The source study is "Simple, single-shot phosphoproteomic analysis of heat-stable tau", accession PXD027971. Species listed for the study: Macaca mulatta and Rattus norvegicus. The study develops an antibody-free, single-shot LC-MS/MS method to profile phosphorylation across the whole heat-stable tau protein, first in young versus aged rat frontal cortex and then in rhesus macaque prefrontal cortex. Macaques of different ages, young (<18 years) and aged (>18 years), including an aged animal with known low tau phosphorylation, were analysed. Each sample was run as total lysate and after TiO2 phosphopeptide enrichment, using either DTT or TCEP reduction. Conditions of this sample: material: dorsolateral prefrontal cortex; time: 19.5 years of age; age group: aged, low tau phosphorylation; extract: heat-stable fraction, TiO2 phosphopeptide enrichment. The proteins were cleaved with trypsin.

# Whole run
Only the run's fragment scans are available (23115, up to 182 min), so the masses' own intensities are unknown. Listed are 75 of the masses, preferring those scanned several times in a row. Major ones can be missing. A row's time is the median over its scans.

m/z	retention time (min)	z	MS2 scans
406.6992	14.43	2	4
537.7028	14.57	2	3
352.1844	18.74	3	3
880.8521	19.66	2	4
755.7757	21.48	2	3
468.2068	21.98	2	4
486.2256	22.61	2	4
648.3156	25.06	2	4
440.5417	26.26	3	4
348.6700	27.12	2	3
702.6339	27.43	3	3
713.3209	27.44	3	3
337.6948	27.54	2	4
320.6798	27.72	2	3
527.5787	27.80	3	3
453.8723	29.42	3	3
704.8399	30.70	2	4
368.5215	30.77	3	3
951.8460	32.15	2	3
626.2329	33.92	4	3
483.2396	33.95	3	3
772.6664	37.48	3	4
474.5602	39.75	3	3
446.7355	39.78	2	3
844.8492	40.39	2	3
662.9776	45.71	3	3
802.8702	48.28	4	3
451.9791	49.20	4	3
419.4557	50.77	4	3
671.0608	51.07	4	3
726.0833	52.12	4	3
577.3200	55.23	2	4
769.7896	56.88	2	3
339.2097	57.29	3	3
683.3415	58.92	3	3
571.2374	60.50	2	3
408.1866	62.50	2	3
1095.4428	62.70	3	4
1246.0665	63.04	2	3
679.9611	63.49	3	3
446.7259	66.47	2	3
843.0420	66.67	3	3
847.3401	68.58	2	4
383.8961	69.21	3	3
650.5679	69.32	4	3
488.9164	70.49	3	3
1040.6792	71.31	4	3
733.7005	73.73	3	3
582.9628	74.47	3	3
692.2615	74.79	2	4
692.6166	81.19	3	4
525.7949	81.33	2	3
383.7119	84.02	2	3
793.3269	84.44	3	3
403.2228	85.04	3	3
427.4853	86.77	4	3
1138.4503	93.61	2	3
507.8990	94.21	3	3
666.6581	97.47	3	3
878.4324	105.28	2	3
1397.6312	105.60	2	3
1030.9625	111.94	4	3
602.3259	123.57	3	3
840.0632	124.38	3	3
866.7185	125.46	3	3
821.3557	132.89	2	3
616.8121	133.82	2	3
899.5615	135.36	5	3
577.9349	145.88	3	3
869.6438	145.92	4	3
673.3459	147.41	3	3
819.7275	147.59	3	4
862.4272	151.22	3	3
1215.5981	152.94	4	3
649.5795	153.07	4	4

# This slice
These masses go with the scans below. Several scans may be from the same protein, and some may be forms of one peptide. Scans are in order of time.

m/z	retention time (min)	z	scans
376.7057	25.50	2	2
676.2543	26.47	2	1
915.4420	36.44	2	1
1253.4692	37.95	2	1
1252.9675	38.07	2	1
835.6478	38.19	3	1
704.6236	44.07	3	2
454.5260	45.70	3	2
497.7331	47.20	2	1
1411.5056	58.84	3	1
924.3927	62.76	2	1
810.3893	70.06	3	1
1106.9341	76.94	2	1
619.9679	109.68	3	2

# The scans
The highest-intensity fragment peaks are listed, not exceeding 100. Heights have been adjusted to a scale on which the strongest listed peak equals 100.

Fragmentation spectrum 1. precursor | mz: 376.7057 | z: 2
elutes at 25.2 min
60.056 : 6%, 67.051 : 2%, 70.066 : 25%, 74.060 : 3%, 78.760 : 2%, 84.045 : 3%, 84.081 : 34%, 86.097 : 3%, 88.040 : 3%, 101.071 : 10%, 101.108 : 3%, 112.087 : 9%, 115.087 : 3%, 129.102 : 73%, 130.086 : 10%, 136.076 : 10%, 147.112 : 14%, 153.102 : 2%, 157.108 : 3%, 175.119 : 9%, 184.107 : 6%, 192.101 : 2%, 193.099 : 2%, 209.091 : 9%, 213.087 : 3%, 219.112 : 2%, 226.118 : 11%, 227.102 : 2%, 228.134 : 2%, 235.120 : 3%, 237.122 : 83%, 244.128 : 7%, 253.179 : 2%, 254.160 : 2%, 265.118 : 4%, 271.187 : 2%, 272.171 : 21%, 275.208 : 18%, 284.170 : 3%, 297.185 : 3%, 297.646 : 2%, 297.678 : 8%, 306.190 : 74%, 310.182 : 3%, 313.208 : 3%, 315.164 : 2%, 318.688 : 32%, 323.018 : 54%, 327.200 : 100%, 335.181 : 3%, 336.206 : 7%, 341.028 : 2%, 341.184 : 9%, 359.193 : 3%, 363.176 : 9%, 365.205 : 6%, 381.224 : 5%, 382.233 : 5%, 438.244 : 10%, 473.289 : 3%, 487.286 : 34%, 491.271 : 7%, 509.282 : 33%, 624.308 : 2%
Annotated peaks: y1-H2O+ = 129.10 | K-NH3 immonium = 84.08 | y5+ = 509.28 | P immonium = 70.07 | y1+ = 147.11 | b2-H2O+ = 226.12 | y1-NH3+ = 130.09 | y4+ = 438.24 | b2+ = 244.13 | y3+ = 381.22 | y2+ = 284.17 | K immonium = 101.11 | a1+ = 88.04 | b5++ = 235.12 | b2-NH3+ = 227.10 | b3+ = 315.16
Candidate: DKAGPHK
P(correct): 99%
Other candidates: none close
Source protein: Cytochrome c oxidase subunit 5A, mitochondrial (COX5A, Q53CF8)

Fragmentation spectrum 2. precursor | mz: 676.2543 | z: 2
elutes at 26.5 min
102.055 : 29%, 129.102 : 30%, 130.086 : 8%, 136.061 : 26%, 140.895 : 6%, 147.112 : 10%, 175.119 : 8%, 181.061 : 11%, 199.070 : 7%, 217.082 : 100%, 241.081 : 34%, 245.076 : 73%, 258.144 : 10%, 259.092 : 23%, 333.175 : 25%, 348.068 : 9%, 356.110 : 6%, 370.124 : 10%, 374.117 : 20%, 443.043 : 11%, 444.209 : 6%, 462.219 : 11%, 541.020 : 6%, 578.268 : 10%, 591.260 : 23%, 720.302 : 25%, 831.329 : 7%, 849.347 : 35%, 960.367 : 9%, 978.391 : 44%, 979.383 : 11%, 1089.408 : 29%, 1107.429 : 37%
Annotated peaks: a2+ = 217.08 | b2+ = 245.08 | y8+ = 978.39 | y9+ = 1107.43 | y7+ = 849.35 | int(EE-H2O) = 241.08 | y1-H2O+ = 129.10 | y9-H2O+ = 1089.41 | E immonium = 102.06 | y3+ = 333.18 | y6+ = 720.30 | int(EE) = 259.09 | y5+ = 591.26 | b3+ = 374.12 | y4+ = 462.22 | y1+ = 147.11 | y2-H2O+ = 258.14 | y8-H2O+ = 960.37 | y1-NH3+ = 130.09 | y7-H2O+ = 831.33 | b3-H2O+ = 356.11 | y4-H2O+ = 444.21
Candidate: DEEEEEEEGEK
P(correct): 99%
Other candidates: none close
Source protein: Sickle tail protein homolog isoform 3 (KIAA1217, I0FTG0)

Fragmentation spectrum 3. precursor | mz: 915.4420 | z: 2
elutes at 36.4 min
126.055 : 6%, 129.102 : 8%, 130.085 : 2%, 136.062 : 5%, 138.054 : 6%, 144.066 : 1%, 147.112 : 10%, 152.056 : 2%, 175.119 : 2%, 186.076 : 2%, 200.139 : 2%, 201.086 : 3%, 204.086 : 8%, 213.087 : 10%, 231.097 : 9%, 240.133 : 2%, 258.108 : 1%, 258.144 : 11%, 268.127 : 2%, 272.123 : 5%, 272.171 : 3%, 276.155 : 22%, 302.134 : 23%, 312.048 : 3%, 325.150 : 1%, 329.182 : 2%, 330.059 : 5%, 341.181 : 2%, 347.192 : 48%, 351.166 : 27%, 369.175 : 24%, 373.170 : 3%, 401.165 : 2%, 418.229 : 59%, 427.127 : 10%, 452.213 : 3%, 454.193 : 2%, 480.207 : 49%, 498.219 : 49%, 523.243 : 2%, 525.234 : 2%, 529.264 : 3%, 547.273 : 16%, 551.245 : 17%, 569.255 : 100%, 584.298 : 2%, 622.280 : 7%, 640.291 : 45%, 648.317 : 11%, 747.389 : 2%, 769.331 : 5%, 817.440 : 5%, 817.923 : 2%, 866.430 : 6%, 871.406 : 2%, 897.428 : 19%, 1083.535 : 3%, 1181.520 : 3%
Annotated peaks: y4+ = 418.23 | y3+ = 347.19 | int(TEA) = 302.13 | y2+ = 276.16 | y5+ = 547.27 | y2-H2O+ = 258.14 | y6+ = 648.32 | y1+ = 147.11 | y1-H2O+ = 129.10 | int(EAA) = 272.12 | y5-H2O+ = 529.26 | int(TEAA) = 373.17 | y7+ = 747.39 | int(EAAE) = 401.17 | y1-NH3+ = 130.09 | y3-H2O+ = 329.18
Candidate: KGFS[Phospho]IAREGGVTEAAEK
P(correct): 90%
Other candidates: none close
Source protein: Gamma-synuclein (Sncg, A6KFS2, Rattus norvegicus)

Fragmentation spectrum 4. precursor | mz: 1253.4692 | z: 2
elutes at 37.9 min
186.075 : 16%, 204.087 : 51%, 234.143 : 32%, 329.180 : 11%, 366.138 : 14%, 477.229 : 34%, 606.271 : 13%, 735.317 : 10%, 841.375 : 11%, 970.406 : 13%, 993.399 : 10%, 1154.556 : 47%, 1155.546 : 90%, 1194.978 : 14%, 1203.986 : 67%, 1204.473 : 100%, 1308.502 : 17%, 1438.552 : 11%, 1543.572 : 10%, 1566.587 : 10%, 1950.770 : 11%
Annotated peaks: parent-H3PO4++ = 1203.99 | y5+ = 477.23 | y2+ = 234.14 | y12+ = 1308.50 | b9-H3PO4+ = 970.41 | y6+ = 606.27 | b3+ = 329.18 | y7+ = 735.32 | y14+ = 1566.59 | y9+ = 993.40
Candidate: KAEQGS[Phospho]EEEEGEEEEEEGGESK via the M+1 peak
P(correct): 90%
Other candidates: none close
Source protein: ATP binding cassette subfamily F member 1 (ABCF1, A0A1D5QHA7)

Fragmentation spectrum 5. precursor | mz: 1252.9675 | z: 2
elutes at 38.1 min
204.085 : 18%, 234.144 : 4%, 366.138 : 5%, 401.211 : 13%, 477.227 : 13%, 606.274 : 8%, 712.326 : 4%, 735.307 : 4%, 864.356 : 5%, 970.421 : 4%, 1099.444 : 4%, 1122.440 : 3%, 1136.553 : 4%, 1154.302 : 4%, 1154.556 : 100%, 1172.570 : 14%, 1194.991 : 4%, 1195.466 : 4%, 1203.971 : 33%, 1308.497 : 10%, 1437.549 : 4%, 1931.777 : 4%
Annotated peaks: parent-H3PO4++ = 1203.97 | y5+ = 477.23 | y12+ = 1308.50 | y6+ = 606.27 | y8+ = 864.36 | y2+ = 234.14 | b9-H3PO4+ = 970.42 | y13+ = 1437.55 | b10-H3PO4+ = 1099.44 | y7+ = 735.31 | b7-H3PO4+ = 712.33 | y10+ = 1122.44
Candidate: KAEQGS[Phospho]EEEEGEEEEEEGGESK
P(correct): 90%
Other candidates: none close
Source protein: ATP binding cassette subfamily F member 1 (ABCF1, A0A1D5QHA7)

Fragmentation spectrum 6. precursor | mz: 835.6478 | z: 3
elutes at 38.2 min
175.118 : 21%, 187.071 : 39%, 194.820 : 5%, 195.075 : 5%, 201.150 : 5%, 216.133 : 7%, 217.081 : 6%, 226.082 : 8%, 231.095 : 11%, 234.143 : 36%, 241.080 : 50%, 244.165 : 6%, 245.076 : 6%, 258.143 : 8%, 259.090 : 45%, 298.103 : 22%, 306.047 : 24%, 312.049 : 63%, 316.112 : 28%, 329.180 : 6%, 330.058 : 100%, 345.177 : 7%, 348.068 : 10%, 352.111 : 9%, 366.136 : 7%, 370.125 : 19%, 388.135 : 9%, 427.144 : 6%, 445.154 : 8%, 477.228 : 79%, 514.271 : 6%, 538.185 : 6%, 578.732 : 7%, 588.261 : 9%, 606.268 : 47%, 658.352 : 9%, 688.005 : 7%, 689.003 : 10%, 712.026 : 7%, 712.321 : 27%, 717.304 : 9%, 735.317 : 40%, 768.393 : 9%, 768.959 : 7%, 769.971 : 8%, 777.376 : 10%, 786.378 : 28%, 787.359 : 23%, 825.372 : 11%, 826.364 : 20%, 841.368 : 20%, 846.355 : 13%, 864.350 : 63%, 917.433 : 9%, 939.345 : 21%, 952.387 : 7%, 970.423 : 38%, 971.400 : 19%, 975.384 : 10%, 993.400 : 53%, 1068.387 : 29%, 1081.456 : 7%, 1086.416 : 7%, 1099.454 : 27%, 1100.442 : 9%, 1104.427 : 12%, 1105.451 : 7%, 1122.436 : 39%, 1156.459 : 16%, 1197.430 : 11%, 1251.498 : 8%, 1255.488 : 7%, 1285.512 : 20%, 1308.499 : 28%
The same neutral mass as scan 5, in a different charge state and at about the same time. Shared peaks include that scan's y2+, y5+, y6+, y7+, y8+, y10+ and y12+.
Annotated peaks: y5+ = 477.23 | y8+ = 864.35 | y9+ = 993.40 | int(EE-H2O) = 241.08 | y6+ = 606.27 | int(EE) = 259.09 | y7+ = 735.32 | y10+ = 1122.44 | int(EG) = 187.07 | b9-H3PO4+ = 970.42 | y2+ = 234.14 | b9+ = 1068.39 | y12+ = 1308.50 | int(EEG) = 316.11 | b10-H3PO4+ = 1099.45 | b7-H3PO4+ = 712.32 | int(EEG-H2O) = 298.10 | b8+ = 939.35 | b12-H3PO4+ = 1285.51 | b8-H3PO4+ = 841.37 | int(EEE-H2O) = 370.13 | b11-H3PO4+ = 1156.46 | y8-H2O+ = 846.36 | y10-H2O+ = 1104.43 | b10+ = 1197.43 | int(EE-CO) = 231.10 | y9-H2O+ = 975.38 | int(EEE) = 388.14 | y6-H2O+ = 588.26 | y7-H2O+ = 717.30 | int(EEEG) = 445.15 | y11+ = 1251.50 | y2-H2O+ = 216.13 | b11-H3PO4++ = 578.73 | y3-H2O+ = 345.18 | b5+ = 514.27 | b3+ = 329.18 | int(ES) = 217.08
Candidate: KAEQGS[Phospho]EEEEGEEEEEEGGESK
P(correct): 99%
Other candidates: none close
Source protein: ATP binding cassette subfamily F member 1 (ABCF1, A0A1D5QHA7)

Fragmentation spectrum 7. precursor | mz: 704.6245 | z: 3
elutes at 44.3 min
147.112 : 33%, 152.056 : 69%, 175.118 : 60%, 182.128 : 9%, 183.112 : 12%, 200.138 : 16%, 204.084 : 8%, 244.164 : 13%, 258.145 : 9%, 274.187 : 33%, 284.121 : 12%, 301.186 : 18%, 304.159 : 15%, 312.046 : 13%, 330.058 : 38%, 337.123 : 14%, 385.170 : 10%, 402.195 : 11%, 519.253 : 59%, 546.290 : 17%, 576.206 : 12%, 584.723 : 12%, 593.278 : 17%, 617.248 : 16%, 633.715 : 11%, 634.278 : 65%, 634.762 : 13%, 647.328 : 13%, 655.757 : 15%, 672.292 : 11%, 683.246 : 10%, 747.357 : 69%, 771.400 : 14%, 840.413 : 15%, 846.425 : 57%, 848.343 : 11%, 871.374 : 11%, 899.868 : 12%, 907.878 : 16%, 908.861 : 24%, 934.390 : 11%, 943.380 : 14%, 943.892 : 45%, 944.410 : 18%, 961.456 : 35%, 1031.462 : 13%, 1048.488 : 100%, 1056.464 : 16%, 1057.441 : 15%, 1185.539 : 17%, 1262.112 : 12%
Annotated peaks: y9+ = 1048.49 | y6+ = 747.36 | y5+ = 634.28 | y1+ = 175.12 | y4+ = 519.25 | y7+ = 846.43 | y8+ = 961.46 | y10++ = 593.28 | y10+ = 1185.54 | y16-H3PO4++ = 907.88 | y5-NH3+ = 617.25 | b2+ = 200.14 | y2+ = 304.16 | y17-H3PO4++ = 943.38 | y9-NH3+ = 1031.46 | b10++ = 576.21 | b11-H3PO4++ = 584.72 | b2-NH3+ = 183.11 | b4+ = 402.20 | b11++ = 633.72 | b12++ = 683.25 | b4-NH3+ = 385.17 | b2-H2O+ = 182.13
Candidate: KASDDS[Phospho]NEHSDVIDSQER
P(correct): 90%
Other candidates: KAS[Phospho]DDSNEHSDVIDSQER (prob. 5%)
Localization is not certain.
Source protein: Osteopontin isoform a (SPP1, F7F5M6)

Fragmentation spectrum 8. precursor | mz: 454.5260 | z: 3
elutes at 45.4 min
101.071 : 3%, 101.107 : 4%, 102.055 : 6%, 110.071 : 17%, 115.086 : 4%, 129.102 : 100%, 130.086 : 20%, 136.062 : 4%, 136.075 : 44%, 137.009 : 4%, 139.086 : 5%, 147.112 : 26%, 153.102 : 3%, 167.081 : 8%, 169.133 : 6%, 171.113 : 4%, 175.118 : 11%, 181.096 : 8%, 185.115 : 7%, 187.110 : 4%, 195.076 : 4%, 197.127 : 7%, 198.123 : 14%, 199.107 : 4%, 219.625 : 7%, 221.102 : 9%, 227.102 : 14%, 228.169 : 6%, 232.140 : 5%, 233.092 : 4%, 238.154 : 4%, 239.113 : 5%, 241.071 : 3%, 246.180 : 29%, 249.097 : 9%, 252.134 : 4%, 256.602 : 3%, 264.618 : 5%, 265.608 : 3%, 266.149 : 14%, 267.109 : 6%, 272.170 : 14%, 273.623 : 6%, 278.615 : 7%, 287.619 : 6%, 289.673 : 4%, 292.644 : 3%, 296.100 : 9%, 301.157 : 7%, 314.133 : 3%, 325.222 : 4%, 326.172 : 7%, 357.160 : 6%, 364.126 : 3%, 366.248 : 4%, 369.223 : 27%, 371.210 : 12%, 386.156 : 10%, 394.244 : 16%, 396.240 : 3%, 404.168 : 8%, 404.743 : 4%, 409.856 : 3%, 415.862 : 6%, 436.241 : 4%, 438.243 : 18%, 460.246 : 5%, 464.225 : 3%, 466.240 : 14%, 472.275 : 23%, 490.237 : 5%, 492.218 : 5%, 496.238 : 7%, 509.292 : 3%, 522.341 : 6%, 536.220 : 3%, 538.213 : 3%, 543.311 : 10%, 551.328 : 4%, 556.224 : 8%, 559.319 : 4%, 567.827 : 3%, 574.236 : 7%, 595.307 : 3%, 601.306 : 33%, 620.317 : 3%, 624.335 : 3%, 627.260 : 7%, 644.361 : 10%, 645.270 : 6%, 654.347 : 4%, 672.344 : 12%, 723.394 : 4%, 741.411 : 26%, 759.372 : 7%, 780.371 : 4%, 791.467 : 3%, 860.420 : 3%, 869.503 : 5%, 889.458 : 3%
Annotated peaks: Y immonium = 136.08 | y5-H3PO4+ = 601.31 | y3+ = 369.22 | y4-H3PO4+ = 438.24 | H immonium = 110.07 | y2+ = 272.17 | y6-H3PO4+ = 672.34 | y1+ = 175.12 | b3-H2O+ = 386.16 | b2-H2O+ = 249.10 | b3+ = 404.17 | y5-H3PO4++ = 301.16 | y3++ = 185.12 | b5-H2O+ = 574.24 | y7-H3PO4+ = 759.37 | y4-H3PO4++ = 219.63 | b6-H2O+ = 645.27 | b2+ = 267.11 | a1+ = 102.06 | b5-H2O++ = 287.62 | a2+ = 239.11 | y4+ = 536.22 | y8-H3PO4+ = 860.42
Candidate: EHHTSAYS[Phospho]PPR
P(correct): 99%
Other candidates: none close
Source protein: Abscission/NoCut checkpoint regulator (ZFYVE19, A0A1D5QII7)

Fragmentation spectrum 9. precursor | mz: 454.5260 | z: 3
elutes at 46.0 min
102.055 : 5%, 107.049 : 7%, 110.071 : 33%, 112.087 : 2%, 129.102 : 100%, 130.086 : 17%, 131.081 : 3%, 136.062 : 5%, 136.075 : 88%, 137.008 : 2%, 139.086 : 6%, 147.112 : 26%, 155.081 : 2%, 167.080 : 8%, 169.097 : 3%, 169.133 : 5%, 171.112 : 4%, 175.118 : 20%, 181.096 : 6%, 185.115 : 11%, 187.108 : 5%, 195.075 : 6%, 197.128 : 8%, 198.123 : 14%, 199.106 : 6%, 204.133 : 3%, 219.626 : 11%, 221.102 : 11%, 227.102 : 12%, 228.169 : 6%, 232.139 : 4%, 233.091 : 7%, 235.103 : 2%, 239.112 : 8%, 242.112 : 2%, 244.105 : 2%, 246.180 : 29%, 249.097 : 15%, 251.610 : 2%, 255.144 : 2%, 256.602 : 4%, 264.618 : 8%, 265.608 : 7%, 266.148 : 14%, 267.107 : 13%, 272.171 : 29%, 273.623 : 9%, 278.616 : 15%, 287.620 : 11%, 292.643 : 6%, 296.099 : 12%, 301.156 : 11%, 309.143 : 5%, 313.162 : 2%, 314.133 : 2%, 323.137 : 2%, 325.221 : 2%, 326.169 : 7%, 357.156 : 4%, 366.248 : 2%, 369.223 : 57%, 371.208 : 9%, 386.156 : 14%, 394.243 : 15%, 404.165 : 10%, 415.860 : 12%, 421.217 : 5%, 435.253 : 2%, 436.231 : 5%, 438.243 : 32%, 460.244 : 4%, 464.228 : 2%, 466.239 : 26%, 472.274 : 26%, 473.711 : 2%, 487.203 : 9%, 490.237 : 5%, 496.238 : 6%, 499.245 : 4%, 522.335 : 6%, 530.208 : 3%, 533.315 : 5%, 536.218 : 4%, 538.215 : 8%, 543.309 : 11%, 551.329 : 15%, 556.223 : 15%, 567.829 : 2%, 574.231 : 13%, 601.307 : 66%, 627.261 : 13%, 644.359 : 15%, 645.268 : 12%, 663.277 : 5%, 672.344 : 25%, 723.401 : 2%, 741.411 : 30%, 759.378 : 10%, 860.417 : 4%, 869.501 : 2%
The same precursor as scan 8. The peaks in common include scan 8's b2+, b3+, y1+, y2+, y3+, y3++ and y4+.
Annotated peaks: Y immonium = 136.08 | y5-H3PO4+ = 601.31 | y3+ = 369.22 | H immonium = 110.07 | y4-H3PO4+ = 438.24 | y2+ = 272.17 | y6-H3PO4+ = 672.34 | y1+ = 175.12 | b2-H2O+ = 249.10 | b3-H2O+ = 386.16 | b2+ = 267.11 | b5-H2O+ = 574.23 | b6-H2O+ = 645.27 | y5-H3PO4++ = 301.16 | y3++ = 185.12 | b5-H2O++ = 287.62 | y4-H3PO4++ = 219.63 | b3+ = 404.17 | y7-H3PO4+ = 759.38 | b4-H2O+ = 487.20 | a2+ = 239.11 | b6+ = 663.28 | a1+ = 102.06 | y9-H3PO4++ = 499.25 | y4+ = 536.22 | y8-H3PO4+ = 860.42 | b6-H2O++ = 323.14 | b4-H2O++ = 244.11 | R-NH3 immonium = 112.09 | y2-NH3+ = 255.14
Candidate: EHHTSAYS[Phospho]PPR
P(correct): 99%
Other candidates: none close
Source protein: Abscission/NoCut checkpoint regulator (ZFYVE19, A0A1D5QII7)

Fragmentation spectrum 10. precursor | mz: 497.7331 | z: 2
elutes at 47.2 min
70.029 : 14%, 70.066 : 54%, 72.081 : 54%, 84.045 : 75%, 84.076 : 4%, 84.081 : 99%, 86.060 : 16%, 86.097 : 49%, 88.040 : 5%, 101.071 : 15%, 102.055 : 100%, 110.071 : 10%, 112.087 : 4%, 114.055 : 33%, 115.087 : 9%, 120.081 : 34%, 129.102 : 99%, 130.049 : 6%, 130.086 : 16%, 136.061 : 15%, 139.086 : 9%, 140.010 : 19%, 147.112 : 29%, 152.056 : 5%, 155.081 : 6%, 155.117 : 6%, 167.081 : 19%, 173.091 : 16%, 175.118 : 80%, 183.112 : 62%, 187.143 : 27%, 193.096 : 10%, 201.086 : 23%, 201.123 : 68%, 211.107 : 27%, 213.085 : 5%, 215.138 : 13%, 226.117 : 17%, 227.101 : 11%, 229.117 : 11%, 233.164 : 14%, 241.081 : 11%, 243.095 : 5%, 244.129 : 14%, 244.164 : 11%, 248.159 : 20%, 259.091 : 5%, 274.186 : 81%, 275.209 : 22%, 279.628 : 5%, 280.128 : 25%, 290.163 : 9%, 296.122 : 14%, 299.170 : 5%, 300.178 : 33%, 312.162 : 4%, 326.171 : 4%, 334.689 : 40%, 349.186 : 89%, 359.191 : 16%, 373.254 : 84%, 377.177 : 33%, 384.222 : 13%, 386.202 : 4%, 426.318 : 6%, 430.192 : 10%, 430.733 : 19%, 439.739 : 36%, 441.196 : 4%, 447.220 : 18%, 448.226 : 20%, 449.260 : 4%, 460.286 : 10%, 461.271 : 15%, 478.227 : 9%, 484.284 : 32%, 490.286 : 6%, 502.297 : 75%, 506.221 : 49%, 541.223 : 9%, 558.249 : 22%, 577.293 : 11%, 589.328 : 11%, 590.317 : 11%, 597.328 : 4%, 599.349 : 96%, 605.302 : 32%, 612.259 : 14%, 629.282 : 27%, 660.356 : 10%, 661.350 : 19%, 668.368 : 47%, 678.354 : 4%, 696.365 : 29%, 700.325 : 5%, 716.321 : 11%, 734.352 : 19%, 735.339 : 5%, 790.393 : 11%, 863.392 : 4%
Annotated peaks: a1+ = 102.06 | y5+ = 599.35 | y3+ = 373.25 | y2+ = 274.19 | y1+ = 175.12 | y4+ = 502.30 | E-H2O immonium = 84.05 | a2+ = 201.12 | V immonium = 72.08 | P immonium = 70.07 | y6-H3PO4+ = 668.37 | y6-H3PO4++ = 334.69 | y5++ = 300.18 | y4-H2O+ = 484.28 | b2-H2O+ = 211.11 | y7-H3PO4++ = 384.22 | b2+ = 229.12 | int(PEV) = 326.17 | R-NH3 immonium = 112.09
Candidate: EVS[Phospho]PEVVR
P(correct): 99%
Other candidates: none close
Source protein: Zinc finger CCCH-type containing 13 (ZC3H13, F7HQZ5)

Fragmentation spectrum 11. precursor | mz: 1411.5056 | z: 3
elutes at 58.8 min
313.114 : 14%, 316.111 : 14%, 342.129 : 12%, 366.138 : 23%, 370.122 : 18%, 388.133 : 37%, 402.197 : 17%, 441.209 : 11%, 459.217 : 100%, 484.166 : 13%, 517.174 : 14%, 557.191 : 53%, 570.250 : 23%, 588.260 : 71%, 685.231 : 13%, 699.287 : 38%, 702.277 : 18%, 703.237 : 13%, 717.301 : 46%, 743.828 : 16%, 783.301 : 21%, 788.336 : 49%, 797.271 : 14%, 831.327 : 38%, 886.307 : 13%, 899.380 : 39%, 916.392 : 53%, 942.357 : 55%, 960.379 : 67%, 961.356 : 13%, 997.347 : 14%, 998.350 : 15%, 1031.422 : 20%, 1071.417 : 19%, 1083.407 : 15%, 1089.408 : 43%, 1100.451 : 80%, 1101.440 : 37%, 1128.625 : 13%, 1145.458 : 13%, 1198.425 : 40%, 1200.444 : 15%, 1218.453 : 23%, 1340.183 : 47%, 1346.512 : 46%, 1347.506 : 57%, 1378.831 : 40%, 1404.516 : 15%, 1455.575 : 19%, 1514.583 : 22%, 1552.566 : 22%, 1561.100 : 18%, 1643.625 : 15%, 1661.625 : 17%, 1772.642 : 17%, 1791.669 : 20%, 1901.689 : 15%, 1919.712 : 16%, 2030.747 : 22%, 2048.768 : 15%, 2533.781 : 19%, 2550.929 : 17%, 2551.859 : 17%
Annotated peaks: nothing assigned
Candidate: unknown

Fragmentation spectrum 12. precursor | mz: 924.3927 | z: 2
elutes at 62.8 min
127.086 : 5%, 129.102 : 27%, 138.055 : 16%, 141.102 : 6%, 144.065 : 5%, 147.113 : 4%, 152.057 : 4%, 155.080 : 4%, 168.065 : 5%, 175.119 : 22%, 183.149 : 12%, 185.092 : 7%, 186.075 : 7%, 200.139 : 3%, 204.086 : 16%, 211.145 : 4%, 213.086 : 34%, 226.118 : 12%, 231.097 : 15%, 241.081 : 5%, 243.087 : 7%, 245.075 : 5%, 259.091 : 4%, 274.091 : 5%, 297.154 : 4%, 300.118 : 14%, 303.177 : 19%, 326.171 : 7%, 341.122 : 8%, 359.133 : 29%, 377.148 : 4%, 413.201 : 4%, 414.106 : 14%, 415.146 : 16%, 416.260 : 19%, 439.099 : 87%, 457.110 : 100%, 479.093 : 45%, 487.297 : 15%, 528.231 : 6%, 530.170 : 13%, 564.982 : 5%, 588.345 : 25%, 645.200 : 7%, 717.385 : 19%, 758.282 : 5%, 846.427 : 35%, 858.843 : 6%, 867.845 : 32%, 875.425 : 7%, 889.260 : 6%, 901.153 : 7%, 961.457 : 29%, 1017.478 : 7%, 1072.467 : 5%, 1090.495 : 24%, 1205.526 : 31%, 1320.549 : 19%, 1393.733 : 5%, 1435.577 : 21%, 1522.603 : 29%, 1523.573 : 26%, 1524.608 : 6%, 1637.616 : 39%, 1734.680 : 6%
Annotated peaks: y14+ = 1637.62 | y7+ = 846.43 | int(PD) = 213.09 | y15++ = 867.85 | y10+ = 1205.53 | y8+ = 961.46 | y13+ = 1522.60 | y5+ = 588.35 | y9+ = 1090.50 | y1+ = 175.12 | y12+ = 1435.58 | y6+ = 717.39 | y3+ = 416.26 | y11+ = 1320.55 | y2+ = 303.18 | int(PDSD) = 415.15 | int(ET) = 231.10 | y4+ = 487.30 | int(PDS) = 300.12 | int(PDSDD) = 530.17 | a2+ = 183.15 | int(PDSDDD) = 645.20 | b3+ = 326.17 | int(PD-CO) = 185.09 | b5+ = 528.23 | y15-H2O++ = 858.84 | y15+ = 1734.68 | b7+ = 758.28 | int(DE) = 245.08 | int(EE-H2O) = 241.08 | int(EE) = 259.09 | b2+ = 211.15 | b4+ = 413.20
Candidate: LPDSDDDEDEETAIQR
P(correct): 99%
Other candidates: none close
Source protein: Abscission/NoCut checkpoint regulator (ZFYVE19, A0A1D5QII7)

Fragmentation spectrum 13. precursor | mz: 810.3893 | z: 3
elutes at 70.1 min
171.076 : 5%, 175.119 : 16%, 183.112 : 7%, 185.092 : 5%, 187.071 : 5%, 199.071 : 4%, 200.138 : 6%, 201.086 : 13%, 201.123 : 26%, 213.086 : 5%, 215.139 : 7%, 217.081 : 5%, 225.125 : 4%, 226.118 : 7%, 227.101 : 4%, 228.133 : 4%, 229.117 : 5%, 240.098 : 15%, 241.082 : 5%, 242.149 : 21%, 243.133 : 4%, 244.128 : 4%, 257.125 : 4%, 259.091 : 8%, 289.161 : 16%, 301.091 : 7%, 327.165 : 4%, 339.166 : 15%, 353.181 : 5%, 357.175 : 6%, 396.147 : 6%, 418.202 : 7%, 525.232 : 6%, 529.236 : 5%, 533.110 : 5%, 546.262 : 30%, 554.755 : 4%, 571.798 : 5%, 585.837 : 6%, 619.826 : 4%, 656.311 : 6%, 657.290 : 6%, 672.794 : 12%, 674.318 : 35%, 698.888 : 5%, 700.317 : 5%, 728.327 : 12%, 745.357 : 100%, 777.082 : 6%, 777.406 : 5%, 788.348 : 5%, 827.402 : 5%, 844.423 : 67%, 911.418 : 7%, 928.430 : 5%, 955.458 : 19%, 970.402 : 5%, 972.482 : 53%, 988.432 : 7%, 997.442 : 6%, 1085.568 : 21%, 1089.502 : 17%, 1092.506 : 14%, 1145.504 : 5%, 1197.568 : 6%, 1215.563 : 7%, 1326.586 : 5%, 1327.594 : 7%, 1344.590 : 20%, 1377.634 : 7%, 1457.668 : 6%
Annotated peaks: y6+ = 745.36 | y7+ = 844.42 | y8+ = 972.48 | y5+ = 674.32 | y4+ = 546.26 | a2+ = 201.12 | y9+ = 1085.57 | int(LQ) = 242.15 | b12+ = 1344.59 | y8-NH3+ = 955.46 | y2+ = 289.16 | y1+ = 175.12 | b3-H2O+ = 339.17 | y19-NH3++ = 1092.51 | int(EA) = 201.09 | y6-NH3+ = 728.33 | b12++ = 672.79 | y3+ = 418.20 | int(EL-CO) = 215.14 | b12-H2O+ 13C = 1327.59 | b5-H2O+ = 525.23 | int(VQ-CO) = 200.14 | b3+ = 357.18 | y5-H2O+ = 656.31 | y10-NH3+ = 1197.57 | y5-NH3+ = 657.29 | b13+ = 1457.67 | y7-NH3+ = 827.40 | b12-H2O+ = 1326.59 | int(SE) = 217.08 | y4-NH3+ = 529.24 | b8+ = 928.43 | int(AD) = 187.07 | b2+ = 229.12 | int(VQ) = 228.13 | int(SE-H2O) = 199.07 | int(EL) = 243.13 | b6-H2O++ = 327.17 | int(QQ) = 257.13 | int(DK) = 244.13
Candidate: EVQADKEQSEAELQVAQQENR
P(correct): 99%
Other candidates: none close
Source protein: Calcium-binding and coiled-coil domain-containing protein 1 (EGK_03719, G7N756)

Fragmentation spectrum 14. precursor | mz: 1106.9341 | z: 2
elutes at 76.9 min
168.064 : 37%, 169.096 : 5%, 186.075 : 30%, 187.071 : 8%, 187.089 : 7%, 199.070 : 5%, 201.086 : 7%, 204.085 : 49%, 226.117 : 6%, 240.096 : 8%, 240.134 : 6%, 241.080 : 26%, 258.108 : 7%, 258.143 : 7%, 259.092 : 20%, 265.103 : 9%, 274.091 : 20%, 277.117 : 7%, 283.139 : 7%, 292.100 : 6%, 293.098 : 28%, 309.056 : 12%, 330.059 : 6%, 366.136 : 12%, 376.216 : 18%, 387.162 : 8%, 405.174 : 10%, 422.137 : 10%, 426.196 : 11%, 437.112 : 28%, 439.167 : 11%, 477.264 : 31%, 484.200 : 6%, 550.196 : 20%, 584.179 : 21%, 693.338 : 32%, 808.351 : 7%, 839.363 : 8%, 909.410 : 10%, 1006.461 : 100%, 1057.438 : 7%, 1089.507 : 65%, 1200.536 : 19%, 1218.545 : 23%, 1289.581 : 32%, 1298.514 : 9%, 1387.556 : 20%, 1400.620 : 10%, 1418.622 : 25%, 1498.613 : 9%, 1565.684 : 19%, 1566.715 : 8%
Annotated peaks: y11-H3PO4+ = 1400.62 | b4+ = 405.17 | y11+ = 1498.61 | b4-H2O+ = 387.16 | b3-H2O+ = 240.10 | b2+ = 187.07 | b3+ = 258.11
Candidate: EGAFM[Oxidation]YSDRS[Phospho]PMRT[Phospho]FNK
P(correct): 20%
Other candidates: EGAFM[Oxidation]YS[Phospho]DRS[Phospho]PMRTFNK (prob. 15%); EGAFM[Oxidation]YS[Phospho]DRSPMRT[Phospho]FNK (prob. 10%)
Localization is not certain.
Source protein: Collectin-11 (ALLC, A0A1D5Q0G2), if the peptide is right

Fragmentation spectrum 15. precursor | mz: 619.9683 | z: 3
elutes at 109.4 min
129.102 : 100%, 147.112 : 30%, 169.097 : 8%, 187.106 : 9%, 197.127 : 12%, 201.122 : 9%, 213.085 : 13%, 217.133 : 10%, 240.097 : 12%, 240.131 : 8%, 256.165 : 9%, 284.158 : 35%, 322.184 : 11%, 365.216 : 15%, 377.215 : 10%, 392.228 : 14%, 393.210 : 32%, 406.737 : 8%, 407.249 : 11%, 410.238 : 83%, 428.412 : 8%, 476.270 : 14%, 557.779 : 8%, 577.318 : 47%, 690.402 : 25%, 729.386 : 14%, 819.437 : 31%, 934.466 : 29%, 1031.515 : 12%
Annotated peaks: y1-H2O+ = 129.10 | y5+ = 577.32 | y7+ = 819.44 | y1+ = 147.11 | y8+ = 934.47 | y6+ = 690.40 | y4+ = 476.27 | b6-H3PO4+ = 729.39 | y9+ = 1031.52 | a3+ = 377.22 | y10-H3PO4++ = 557.78
Candidate: FKEQLT[Phospho]PDEITSLEK
P(correct): 99%
Other candidates: none close
Source protein: Transcription factor A, mitochondrial (TFAM, F7FXP0)

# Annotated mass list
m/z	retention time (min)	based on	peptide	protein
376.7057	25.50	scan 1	DKAGPHK	COX5A
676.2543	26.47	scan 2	DEEEEEEEGEK	Sickle tail protein homolog isoform 3 (I0FTG0)
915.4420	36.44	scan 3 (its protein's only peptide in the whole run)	KGFS[Phospho]IAREGGVTEAAEK	Sncg (rests on one peptide)
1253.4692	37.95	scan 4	KAEQGS[Phospho]EEEEGEEEEEEGGESK via the M+1 peak	ABCF1
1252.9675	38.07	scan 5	KAEQGS[Phospho]EEEEGEEEEEEGGESK	ABCF1
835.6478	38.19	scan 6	KAEQGS[Phospho]EEEEGEEEEEEGGESK	ABCF1
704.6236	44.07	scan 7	KASDDS[Phospho]NEHSDVIDSQER (site uncertain)	SPP1
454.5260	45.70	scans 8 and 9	EHHTSAYS[Phospho]PPR	ZFYVE19
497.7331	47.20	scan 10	EVS[Phospho]PEVVR	ZC3H13
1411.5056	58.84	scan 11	no label	-
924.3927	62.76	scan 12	LPDSDDDEDEETAIQR	ZFYVE19
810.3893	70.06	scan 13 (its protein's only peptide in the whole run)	EVQADKEQSEAELQVAQQENR	Calcium-binding and coiled-coil domain-containing protein 1 (G7N756) (rests on one peptide)
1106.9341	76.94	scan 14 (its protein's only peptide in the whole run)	EGAFM[Oxidation]YSDRS[Phospho]PMRT[Phospho]FNK (only a guess)	ALLC, if the peptide is right (rests on one peptide)
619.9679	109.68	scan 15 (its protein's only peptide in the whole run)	FKEQLT[Phospho]PDEITSLEK	TFAM (rests on one peptide)

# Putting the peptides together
- Scans 8, 9 and 12: 2 peptides of Abscission/NoCut checkpoint regulator (ZFYVE19, A0A1D5QII7). These scans cover residues 349-364 and 454-464 of its 469 residues.